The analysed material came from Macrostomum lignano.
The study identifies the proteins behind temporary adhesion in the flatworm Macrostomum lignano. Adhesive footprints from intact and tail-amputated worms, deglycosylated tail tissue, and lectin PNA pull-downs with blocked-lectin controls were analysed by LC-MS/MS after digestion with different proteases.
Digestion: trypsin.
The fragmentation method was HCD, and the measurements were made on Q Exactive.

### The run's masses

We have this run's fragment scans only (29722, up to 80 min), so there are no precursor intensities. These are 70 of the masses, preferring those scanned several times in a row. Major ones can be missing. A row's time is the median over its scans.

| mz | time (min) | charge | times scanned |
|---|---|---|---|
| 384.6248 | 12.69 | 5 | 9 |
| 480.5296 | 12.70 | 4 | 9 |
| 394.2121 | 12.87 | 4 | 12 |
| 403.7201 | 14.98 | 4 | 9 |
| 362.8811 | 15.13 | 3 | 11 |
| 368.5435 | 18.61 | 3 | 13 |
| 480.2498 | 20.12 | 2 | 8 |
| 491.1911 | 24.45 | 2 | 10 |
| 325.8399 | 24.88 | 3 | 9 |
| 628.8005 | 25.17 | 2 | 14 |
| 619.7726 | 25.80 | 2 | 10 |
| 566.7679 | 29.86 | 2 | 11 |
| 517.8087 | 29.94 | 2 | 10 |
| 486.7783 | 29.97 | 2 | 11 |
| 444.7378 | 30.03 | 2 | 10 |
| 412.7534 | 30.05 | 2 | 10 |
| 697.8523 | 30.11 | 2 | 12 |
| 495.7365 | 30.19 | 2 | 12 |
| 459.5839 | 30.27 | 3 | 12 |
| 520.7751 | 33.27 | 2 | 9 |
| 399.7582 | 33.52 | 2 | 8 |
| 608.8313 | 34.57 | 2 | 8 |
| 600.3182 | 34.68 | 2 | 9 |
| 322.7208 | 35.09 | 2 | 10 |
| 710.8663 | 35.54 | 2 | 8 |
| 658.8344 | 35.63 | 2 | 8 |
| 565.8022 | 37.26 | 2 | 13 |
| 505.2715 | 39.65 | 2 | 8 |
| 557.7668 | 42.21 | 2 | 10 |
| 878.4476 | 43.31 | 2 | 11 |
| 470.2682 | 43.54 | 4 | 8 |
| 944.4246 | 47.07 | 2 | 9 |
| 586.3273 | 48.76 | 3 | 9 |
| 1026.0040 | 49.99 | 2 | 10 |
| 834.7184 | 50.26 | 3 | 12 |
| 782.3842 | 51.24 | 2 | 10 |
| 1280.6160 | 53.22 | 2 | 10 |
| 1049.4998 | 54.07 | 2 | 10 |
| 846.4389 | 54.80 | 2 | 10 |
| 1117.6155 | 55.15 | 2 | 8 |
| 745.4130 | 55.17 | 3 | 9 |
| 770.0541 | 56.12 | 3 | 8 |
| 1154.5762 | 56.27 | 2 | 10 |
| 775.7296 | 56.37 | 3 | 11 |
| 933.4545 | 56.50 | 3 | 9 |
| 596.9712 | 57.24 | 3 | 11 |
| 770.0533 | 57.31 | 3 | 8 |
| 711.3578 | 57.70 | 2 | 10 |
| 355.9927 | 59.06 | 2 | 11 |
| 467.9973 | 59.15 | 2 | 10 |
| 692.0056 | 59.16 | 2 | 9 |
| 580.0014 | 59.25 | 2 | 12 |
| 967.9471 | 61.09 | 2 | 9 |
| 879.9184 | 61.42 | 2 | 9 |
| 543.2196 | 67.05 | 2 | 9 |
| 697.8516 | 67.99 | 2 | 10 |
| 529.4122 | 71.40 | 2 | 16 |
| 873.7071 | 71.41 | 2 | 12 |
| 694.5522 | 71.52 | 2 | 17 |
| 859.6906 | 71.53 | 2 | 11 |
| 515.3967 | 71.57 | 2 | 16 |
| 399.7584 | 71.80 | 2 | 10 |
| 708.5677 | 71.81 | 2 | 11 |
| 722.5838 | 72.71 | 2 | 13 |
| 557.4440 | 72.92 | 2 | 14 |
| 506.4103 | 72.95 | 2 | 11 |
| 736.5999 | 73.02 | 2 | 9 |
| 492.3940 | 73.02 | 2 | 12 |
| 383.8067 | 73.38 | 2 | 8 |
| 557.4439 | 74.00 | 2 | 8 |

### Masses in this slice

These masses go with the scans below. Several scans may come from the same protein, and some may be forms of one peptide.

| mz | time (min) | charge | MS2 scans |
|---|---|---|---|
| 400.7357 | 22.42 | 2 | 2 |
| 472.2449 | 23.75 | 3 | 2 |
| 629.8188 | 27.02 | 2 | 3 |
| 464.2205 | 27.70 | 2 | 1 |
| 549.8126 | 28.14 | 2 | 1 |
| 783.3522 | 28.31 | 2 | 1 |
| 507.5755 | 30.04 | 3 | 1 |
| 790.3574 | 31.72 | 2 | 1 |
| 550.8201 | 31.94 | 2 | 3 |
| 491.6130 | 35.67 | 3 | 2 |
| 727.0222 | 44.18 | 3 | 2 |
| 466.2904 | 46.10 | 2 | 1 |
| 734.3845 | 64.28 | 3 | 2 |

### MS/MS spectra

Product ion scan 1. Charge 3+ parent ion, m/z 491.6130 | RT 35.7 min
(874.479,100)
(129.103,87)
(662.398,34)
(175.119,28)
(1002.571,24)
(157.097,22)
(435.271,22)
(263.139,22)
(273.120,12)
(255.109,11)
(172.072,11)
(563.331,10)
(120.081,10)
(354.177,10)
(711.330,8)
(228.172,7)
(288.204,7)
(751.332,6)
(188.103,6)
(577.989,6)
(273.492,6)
Putative peptide: VGNTVKPDVQFLR
Est. probability: 99%
From: Cytosolic fatty-acid binding proteins domain-containing protein (BOX15_Mlig012300g1, A0A267DM55)
Fragment assignments: immonium F 120.081 | a(2) 129.103 | b(2) 157.097 | internal GN 172.072 | y(1) 175.119 | internal VK 228.172 | internal GNT-18 255.109 | internal GNT 273.120 | y(2) 288.204 | b(4)-18 354.177 | y(3) 435.271 | y(4) 563.331 | y(5) 662.398 | y(7) 874.479 | y(8) 1002.571

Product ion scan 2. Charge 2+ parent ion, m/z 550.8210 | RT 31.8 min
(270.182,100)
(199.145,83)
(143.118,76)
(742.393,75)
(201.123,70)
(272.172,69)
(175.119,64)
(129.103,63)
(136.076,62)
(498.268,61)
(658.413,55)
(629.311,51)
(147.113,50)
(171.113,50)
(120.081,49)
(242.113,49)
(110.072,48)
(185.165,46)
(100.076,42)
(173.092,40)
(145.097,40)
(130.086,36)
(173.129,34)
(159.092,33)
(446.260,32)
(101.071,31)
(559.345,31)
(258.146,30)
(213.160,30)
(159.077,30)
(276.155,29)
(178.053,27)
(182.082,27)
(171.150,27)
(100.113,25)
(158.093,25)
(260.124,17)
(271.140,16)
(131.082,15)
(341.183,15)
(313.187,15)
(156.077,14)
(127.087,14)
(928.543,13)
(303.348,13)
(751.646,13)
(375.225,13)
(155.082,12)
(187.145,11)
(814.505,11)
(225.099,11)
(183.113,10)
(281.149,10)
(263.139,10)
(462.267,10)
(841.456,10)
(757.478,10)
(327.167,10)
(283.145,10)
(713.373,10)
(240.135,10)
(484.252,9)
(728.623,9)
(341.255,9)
Putative peptide: ATNGVVLAVEK
Est. probability: 99%
From: Proteasome subunit alpha type (BOX15_Mlig017467g1, A0A267E819)
Fragment assignments: y(1)-18 129.103 | y(1)-17 130.086 | a(2) 145.097 | y(1) 147.113 | b(2)-18 155.082 | b(2) 173.092 | y(2)-18 258.146 | y(2) 276.155 | y(3) 375.225 | y(4) 446.260 | y(5) 559.345 | y(6) 658.413 | y(7) 757.478 | y(8) 814.505 | y(9) 928.543

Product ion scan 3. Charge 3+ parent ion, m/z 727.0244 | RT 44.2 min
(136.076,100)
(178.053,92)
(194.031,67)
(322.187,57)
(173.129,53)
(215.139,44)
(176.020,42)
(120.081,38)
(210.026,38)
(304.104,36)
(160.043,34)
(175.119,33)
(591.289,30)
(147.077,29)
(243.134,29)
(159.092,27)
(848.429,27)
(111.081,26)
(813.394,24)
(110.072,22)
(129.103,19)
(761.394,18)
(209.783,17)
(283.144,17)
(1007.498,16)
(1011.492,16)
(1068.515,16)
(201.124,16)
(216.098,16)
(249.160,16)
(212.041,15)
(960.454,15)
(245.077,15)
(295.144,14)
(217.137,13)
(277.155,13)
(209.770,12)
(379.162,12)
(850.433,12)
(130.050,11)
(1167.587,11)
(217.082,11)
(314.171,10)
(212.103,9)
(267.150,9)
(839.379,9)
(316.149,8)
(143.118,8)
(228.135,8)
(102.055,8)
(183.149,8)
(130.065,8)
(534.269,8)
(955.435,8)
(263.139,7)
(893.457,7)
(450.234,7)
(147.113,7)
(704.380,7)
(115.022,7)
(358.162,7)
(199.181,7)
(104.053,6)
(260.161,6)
Putative peptide: IEAVTSHC(+57.02)GLVYSGLGPDFR picked at isotope +1
Est. probability: 90%
From: Proteasome subunit alpha type (BOX15_Mlig017467g1, A0A267E819)
Fragment assignments: immonium E 102.055 | immonium H 110.072 | immonium F 120.081 | immonium Y 136.076 | y(1) 175.119 | a(2) 215.139 | internal GLG 228.135 | b(2) 243.134 | b(3) 314.171 | y(2) 322.187 | y(4) 534.269 | y(5) 591.289 | y(6) 704.380 | y(7) 761.394 | y(8) 848.429 | b(9) 955.435 | y(9) 1011.492 | b(10) 1068.515 | b(11) 1167.587

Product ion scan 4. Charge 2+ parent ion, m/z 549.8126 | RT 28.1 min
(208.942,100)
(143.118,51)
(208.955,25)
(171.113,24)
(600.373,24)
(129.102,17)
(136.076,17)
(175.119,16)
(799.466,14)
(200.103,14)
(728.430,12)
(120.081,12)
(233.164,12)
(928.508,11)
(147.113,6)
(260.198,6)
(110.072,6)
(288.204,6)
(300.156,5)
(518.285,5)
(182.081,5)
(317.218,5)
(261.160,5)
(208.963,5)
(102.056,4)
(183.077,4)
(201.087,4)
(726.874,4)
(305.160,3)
Putative peptide: AVEAGAPSVGIK
Est. probability: 99%
From: Proteasome subunit alpha type (BOX15_Mlig017467g1, A0A267E819)
Fragment assignments: immonium E 102.056 | y(1)-18 129.102 | a(2) 143.118 | y(1) 147.113 | b(2) 171.113 | internal AGA 200.103 | y(2) 260.198 | b(3) 300.156 | y(3) 317.218 | y(6) 600.373 | y(8) 728.430 | y(9) 799.466 | y(10) 928.508

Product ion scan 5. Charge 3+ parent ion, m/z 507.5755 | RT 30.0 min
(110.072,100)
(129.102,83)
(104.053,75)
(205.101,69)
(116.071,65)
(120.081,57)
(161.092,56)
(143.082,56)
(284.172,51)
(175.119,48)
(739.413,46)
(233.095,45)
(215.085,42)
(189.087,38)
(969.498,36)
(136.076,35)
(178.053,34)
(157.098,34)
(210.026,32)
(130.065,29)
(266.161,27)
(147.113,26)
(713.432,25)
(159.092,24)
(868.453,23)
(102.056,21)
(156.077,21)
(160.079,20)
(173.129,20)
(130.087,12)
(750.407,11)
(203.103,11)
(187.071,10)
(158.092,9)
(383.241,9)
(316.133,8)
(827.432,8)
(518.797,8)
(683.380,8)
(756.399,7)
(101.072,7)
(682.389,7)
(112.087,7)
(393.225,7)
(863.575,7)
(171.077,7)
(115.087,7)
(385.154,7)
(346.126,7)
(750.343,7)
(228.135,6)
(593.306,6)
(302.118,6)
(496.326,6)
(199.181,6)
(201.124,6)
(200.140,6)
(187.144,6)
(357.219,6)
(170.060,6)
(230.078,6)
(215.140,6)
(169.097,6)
Putative peptide: STMTMTEGGELVHK
Est. probability: 99%
From: Cytosolic fatty-acid binding proteins domain-containing protein (BOX15_Mlig012300g1, A0A267DM55)
Fragment assignments: immonium E 102.056 | immonium M 104.053 | immonium H 110.072 | y(1)-18 129.102 | y(1)-17 130.087 | y(1) 147.113 | a(2) 161.092 | b(2)-18 171.077 | b(2) 189.087 | y(2)-18 266.161 | y(2) 284.172 | b(3)-18 302.118 | y(3) 383.241 | y(4) 496.326 | y(6) 682.389 | y(7) 739.413 | y(8) 868.453 | y(9) 969.498

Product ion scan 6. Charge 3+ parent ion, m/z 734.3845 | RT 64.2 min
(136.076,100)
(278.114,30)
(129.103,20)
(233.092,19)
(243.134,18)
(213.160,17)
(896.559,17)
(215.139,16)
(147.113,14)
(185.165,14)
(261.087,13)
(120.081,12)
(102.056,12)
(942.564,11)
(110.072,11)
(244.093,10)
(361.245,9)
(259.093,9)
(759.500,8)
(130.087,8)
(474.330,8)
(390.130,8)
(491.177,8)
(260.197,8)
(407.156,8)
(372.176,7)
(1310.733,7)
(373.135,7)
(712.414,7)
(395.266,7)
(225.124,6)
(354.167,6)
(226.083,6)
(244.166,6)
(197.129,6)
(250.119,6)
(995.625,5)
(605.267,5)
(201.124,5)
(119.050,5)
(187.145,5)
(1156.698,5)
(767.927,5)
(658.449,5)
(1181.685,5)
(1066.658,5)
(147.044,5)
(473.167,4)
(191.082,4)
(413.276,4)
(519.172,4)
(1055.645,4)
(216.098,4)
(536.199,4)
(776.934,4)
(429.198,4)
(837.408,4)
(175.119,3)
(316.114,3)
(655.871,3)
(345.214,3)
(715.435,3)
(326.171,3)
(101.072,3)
Putative peptide: YNEELELEDAVHTAILTLK
Est. probability: 99%
From: Proteasome subunit alpha type (BOX15_Mlig017467g1, A0A267E819)
Fragment assignments: immonium E 102.056 | immonium H 110.072 | y(1)-18 129.103 | y(1)-17 130.087 | immonium Y 136.076 | y(1) 147.113 | internal LT-28 187.145 | internal LT-18 197.129 | internal LT 215.139 | internal NE-28 216.098 | internal EL-18 225.124 | internal NE-18 226.083 | internal EL 243.134 | internal NE 244.093 | a(2) 250.119 | internal EE 259.093 | y(2) 260.197 | b(2)-17 261.087 | b(2) 278.114 | internal EDA 316.114 | internal EEL-18 354.167 | y(3) 361.245 | internal EEL 372.176 | internal NEE 373.135 | b(3)-17 390.130 | b(3) 407.156 | internal LEDA 429.198 | y(4) 474.330 | b(4)-17 519.172 | b(4) 536.199 | y(12)^2 655.871 | y(6) 658.449 | y(13)^2 712.414 | y(7) 759.500 | y(14)-18^2 767.927 | y(14)^2 776.934 | y(8) 896.559 | y(9) 995.625 | y(10) 1066.658 | y(11) 1181.685 | y(12) 1310.733

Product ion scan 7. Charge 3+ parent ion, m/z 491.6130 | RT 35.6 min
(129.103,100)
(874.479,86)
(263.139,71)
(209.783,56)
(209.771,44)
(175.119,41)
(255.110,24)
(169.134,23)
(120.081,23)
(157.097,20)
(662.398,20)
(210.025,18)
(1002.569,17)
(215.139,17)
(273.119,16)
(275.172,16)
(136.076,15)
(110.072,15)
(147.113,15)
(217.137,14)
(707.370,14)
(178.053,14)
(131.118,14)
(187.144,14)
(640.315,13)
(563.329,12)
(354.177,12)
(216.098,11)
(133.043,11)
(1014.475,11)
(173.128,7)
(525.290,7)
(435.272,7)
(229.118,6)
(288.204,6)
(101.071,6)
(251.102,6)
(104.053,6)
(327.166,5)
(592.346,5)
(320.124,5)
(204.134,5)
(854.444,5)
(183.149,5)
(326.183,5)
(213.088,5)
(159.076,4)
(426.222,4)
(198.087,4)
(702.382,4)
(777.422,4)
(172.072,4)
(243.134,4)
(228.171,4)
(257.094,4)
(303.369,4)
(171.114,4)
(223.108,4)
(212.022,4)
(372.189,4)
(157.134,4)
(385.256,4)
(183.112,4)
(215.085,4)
Same precursor as scan 1 and at about the same time. The peaks in common include scan 1's b(2), y(1), y(2), y(3), y(4), y(5), y(7) and y(8).
Putative peptide: VGNTVKPDVQFLR
Est. probability: 99%
From: Cytosolic fatty-acid binding proteins domain-containing protein (BOX15_Mlig012300g1, A0A267DM55)
Fragment assignments: immonium Q 101.071 | immonium F 120.081 | a(2) 129.103 | b(2) 157.097 | y(1) 175.119 | internal GNT-18 255.110 | internal GNT 273.119 | y(2) 288.204 | b(4)-18 354.177 | b(4) 372.189 | y(3) 435.272 | y(4) 563.329 | y(5) 662.398 | y(6) 777.422 | y(7) 874.479 | y(8) 1002.569

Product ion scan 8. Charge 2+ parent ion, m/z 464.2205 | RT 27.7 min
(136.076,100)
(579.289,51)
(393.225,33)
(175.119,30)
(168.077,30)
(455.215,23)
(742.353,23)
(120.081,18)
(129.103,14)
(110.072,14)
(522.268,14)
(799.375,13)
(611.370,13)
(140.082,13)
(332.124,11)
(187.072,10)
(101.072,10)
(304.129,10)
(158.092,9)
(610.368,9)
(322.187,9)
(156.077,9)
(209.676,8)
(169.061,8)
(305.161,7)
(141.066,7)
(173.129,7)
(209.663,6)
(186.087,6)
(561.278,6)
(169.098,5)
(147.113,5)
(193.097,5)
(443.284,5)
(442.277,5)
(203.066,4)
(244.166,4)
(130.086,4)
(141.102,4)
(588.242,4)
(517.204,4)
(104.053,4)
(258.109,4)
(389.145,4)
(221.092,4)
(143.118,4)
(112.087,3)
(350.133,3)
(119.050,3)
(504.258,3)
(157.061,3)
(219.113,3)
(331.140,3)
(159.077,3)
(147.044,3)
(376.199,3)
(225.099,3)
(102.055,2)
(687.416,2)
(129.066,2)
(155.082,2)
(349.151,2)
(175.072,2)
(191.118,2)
Putative peptide: QGYGEAFR
Est. probability: 99%
From: small monomeric GTPase (A0A1I8G4X2)
Fragment assignments: a(1) 101.072 | immonium E 102.055 | immonium R-17 112.087 | immonium F 120.081 | immonium Y 136.076 | a(2) 158.092 | internal GE-28 159.077 | b(2)-18 168.077 | b(2)-17 169.061 | y(1) 175.119 | b(2) 186.087 | internal GE 187.072 | internal AF-28 191.118 | internal GY-28 193.097 | internal AF 219.113 | internal GY 221.092 | internal GEA 258.109 | y(2)-17 305.161 | y(2) 322.187 | b(3)-18 331.140 | b(3)-17 332.124 | b(3) 349.151 | internal YGE 350.133 | y(3)-17 376.199 | b(4)-17 389.145 | y(3) 393.225 | prec-18^2 455.215 | y(4)-18 504.258 | b(5)-18 517.204 | y(4) 522.268 | y(5)-18 561.278 | y(5) 579.289 | b(6)-18 588.242 | y(6) 742.353 | y(7) 799.375

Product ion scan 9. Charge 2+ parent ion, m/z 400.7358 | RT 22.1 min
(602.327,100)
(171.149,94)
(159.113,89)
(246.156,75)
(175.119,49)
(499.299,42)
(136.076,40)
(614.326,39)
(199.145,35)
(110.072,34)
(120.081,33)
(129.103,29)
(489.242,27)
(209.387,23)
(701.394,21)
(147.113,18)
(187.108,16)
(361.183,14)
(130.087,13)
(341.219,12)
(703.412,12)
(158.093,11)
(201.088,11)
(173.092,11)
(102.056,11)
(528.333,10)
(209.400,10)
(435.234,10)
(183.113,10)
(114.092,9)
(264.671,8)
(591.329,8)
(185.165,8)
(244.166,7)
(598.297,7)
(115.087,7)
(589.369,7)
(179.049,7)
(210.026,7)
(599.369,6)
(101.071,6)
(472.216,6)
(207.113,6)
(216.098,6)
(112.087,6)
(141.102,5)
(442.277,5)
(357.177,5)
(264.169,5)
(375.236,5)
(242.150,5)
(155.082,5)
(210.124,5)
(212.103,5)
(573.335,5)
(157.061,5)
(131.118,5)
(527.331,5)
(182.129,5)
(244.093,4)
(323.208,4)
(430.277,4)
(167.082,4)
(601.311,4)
Putative peptide: VVLQDAR
Est. probability: 98%
From: Proteasome subunit alpha type (BOX15_Mlig017467g1, A0A267E819)
Fragment assignments: immonium Q 101.071 | immonium R-17 112.087 | y(1)-17 158.093 | a(2) 171.149 | y(1) 175.119 | b(2) 199.145 | y(2) 246.156 | internal VLQ 341.219 | internal LQD 357.177 | y(3) 361.183 | y(4)-17 472.216 | y(4) 489.242 | y(5) 602.327 | y(6) 701.394

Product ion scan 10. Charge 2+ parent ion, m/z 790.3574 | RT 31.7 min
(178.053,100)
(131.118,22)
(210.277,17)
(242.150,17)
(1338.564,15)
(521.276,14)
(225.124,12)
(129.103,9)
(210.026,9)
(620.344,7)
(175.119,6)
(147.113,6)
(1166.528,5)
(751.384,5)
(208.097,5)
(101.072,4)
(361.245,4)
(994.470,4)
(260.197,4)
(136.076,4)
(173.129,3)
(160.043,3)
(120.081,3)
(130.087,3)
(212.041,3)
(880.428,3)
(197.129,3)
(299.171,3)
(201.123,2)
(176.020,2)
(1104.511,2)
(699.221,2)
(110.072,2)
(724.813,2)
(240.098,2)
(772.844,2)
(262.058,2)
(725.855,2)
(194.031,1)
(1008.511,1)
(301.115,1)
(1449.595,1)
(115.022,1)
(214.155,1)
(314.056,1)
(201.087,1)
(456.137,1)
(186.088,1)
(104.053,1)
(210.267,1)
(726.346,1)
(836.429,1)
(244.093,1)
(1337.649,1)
Putative peptide: LQGDGDNEMVC(+57.02)TIK
Est. probability: 99%
From: a variant or close relative of Cytosolic fatty-acid binding proteins domain-containing protein (BOX15_Mlig012300g1, A0A267DM55)
Fragment assignments: immonium Q 101.072 | immonium M 104.053 | y(1)-18 129.103 | y(1)-17 130.087 | y(1) 147.113 | a(2) 214.155 | b(2)-17 225.124 | b(2) 242.150 | y(2) 260.197 | b(3) 299.171 | internal QGD 301.115 | y(3) 361.245 | y(4) 521.276 | y(5) 620.344 | y(13)-18^2 724.813 | y(6) 751.384 | y(7) 880.428 | y(8) 994.470 | y(10) 1166.528 | y(12) 1338.564 | y(13)-17 1449.595

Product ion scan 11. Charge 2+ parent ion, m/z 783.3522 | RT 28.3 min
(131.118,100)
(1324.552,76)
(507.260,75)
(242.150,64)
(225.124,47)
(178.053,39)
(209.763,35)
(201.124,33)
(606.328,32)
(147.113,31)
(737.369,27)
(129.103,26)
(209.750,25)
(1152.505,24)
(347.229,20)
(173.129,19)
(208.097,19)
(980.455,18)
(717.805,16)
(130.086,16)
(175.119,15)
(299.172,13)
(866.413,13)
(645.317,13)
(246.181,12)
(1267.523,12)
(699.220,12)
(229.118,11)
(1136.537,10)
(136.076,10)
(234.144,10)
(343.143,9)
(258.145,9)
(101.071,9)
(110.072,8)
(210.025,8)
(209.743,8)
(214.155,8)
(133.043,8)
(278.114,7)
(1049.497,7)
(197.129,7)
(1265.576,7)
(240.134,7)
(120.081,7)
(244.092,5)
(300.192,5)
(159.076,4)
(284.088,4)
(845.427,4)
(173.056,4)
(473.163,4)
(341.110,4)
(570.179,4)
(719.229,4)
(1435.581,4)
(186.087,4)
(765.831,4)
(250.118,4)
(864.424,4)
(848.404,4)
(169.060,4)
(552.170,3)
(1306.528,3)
Putative peptide: LQGDGDNEMVC(+57.02)TVK
Est. probability: 99%
From: Cytosolic fatty-acid binding proteins domain-containing protein (BOX15_Mlig012300g1, A0A267DM55)
Fragment assignments: immonium Q 101.071 | y(1)-18 129.103 | y(1)-17 130.086 | immonium C(cam) 133.043 | y(1) 147.113 | internal GD 173.056 | internal TV-28 173.129 | internal QG 186.087 | internal TV 201.124 | a(2) 214.155 | b(2)-17 225.124 | b(2) 242.150 | internal NE 244.092 | y(2) 246.181 | b(3) 299.172 | y(3) 347.229 | y(4) 507.260 | y(5) 606.328 | y(13)-18^2 717.805 | y(6) 737.369 | y(7)-18 848.404 | y(7) 866.413 | y(8) 980.455 | y(10) 1152.505 | y(11) 1267.523 | y(12) 1324.552 | y(13)-17 1435.581

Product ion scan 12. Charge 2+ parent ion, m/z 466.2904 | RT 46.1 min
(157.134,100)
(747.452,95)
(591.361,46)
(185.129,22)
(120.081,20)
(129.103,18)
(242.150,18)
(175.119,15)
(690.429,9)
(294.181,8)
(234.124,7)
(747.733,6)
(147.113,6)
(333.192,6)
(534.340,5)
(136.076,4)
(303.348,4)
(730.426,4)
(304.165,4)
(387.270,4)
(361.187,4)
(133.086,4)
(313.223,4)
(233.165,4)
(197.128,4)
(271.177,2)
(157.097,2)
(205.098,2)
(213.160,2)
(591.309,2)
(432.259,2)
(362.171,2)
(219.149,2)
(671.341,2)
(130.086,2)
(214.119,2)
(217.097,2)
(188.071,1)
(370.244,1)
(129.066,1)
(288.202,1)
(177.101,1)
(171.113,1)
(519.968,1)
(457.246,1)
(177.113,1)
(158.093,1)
Putative peptide: AIGVGFVLR
Est. probability: 99%
From: Cytosolic fatty-acid binding proteins domain-containing protein (BOX15_Mlig012300g1, A0A267DM55)
Fragment assignments: immonium F 120.081 | internal GV-28 129.103 | internal GV 157.097 | a(2) 157.134 | y(1)-17 158.093 | internal IG 171.113 | y(1) 175.119 | internal GF-28 177.101 | b(2) 185.129 | internal GF 205.098 | internal VL 213.160 | internal GVG 214.119 | b(3) 242.150 | y(2)-17 271.177 | y(2) 288.202 | internal VGF 304.165 | internal GVGF 361.187 | y(3)-17 370.244 | y(3) 387.270 | y(4) 534.340 | y(5) 591.361 | y(6) 690.429 | y(7)-17 730.426 | y(7) 747.452

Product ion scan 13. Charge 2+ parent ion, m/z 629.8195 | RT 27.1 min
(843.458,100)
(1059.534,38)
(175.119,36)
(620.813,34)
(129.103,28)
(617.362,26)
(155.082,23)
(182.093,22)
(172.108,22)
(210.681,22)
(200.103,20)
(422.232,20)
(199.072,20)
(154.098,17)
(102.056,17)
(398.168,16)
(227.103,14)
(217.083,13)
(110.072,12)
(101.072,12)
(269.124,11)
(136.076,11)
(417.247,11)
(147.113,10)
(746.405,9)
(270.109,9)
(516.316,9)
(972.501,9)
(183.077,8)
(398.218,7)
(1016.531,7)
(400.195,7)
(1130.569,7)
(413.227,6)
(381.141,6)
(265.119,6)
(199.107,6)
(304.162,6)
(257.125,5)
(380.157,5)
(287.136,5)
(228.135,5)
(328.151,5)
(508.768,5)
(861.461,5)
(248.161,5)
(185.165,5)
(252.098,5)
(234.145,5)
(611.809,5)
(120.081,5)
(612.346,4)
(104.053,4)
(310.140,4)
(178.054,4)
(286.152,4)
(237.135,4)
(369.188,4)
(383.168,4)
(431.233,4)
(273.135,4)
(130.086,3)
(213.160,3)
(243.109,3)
Putative peptide: QASEPETVIER
Est. probability: 99%
From: Cytosolic fatty-acid binding proteins domain-containing protein (BOX15_Mlig012300g1, A0A267DM55)
Fragment assignments: a(1) 101.072 | immonium E 102.056 | a(2) 172.108 | y(1) 175.119 | b(2)-18 182.093 | b(2)-17 183.077 | internal VI-28 185.165 | internal SE-18 199.072 | internal EP-28 199.107 | b(2) 200.103 | internal VI 213.160 | internal SE 217.083 | internal EP 227.103 | b(3)-18 269.124 | b(3)-17 270.109 | y(2)-18 286.152 | b(3) 287.136 | y(2) 304.162 | internal PET-18 310.140 | internal PET 328.151 | b(4)-18 398.168 | y(7)-18^2 413.227 | y(3) 417.247 | y(7)^2 422.232 | y(4) 516.316 | y(5) 617.362 | prec-18^2 620.813 | y(6) 746.405 | y(7) 843.458 | y(8) 972.501 | y(9) 1059.534 | y(10) 1130.569

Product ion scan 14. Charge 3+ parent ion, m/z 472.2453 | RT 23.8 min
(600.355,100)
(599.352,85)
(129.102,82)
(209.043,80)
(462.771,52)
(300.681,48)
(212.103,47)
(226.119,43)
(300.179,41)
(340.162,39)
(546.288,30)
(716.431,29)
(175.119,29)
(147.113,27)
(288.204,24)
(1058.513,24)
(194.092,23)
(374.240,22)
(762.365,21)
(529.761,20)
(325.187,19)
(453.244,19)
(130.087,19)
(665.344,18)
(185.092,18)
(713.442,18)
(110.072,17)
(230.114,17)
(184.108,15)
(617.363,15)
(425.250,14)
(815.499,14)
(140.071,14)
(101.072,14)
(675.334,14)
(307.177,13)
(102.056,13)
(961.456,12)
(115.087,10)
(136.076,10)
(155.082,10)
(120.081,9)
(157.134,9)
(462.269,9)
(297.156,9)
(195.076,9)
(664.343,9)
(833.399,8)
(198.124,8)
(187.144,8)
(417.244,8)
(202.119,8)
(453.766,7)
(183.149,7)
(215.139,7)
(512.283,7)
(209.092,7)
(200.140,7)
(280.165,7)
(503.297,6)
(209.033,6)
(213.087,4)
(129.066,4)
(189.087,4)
Putative peptide: IDKPGAASEEELR
Est. probability: 90%
From: small monomeric GTPase (A0A1I8G4X2)
Fragment assignments: immonium E 102.056 | y(1) 175.119 | y(2) 288.204 | y(3) 417.244 | y(10)^2 529.761 | y(4) 546.288 | y(5) 675.334 | y(6) 762.365 | y(7) 833.399 | y(9) 961.456 | y(10) 1058.513

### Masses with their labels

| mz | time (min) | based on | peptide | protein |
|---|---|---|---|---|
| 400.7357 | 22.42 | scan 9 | VVLQDAR | Proteasome subunit alpha type (A0A267E819) |
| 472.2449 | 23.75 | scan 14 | IDKPGAASEEELR | small monomeric GTPase (A0A1I8G4X2) |
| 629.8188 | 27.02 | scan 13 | QASEPETVIER | Cytosolic fatty-acid binding proteins domain-containing protein (A0A267DM55) |
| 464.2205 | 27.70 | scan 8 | QGYGEAFR | small monomeric GTPase (A0A1I8G4X2) |
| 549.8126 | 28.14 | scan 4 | AVEAGAPSVGIK | Proteasome subunit alpha type (A0A267E819) |
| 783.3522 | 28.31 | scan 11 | LQGDGDNEMVC(+57.02)TVK | Cytosolic fatty-acid binding proteins domain-containing protein (A0A267DM55) |
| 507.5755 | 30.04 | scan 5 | STMTMTEGGELVHK | Cytosolic fatty-acid binding proteins domain-containing protein (A0A267DM55) |
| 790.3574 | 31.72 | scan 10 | LQGDGDNEMVC(+57.02)TIK | a variant or close relative of Cytosolic fatty-acid binding proteins domain-containing protein (A0A267DM55) |
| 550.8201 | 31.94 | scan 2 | ATNGVVLAVEK | Proteasome subunit alpha type (A0A267E819) |
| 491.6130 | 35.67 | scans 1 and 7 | VGNTVKPDVQFLR | Cytosolic fatty-acid binding proteins domain-containing protein (A0A267DM55) |
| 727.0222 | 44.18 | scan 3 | IEAVTSHC(+57.02)GLVYSGLGPDFR picked at isotope +1 | Proteasome subunit alpha type (A0A267E819) |
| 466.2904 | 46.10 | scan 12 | AIGVGFVLR | Cytosolic fatty-acid binding proteins domain-containing protein (A0A267DM55) |
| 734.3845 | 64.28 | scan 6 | YNEELELEDAVHTAILTLK | Proteasome subunit alpha type (A0A267E819) |

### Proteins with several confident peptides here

- Scans 1, 5, 7, 10, 11, 12 and 13: 6 peptides of Cytosolic fatty-acid binding proteins domain-containing protein (BOX15_Mlig012300g1, A0A267DM55) or of its close relatives.
- Scans 2, 3, 4, 6 and 9: 5 peptides of Proteasome subunit alpha type (BOX15_Mlig017467g1, A0A267E819). These scans cover residues 33-55, 70-96 and 185-203 of its 241 residues.
- Scans 8 and 14: 2 peptides of small monomeric GTPase (A0A1I8G4X2). These scans cover residues 136-148 and 185-192 of its 198 residues.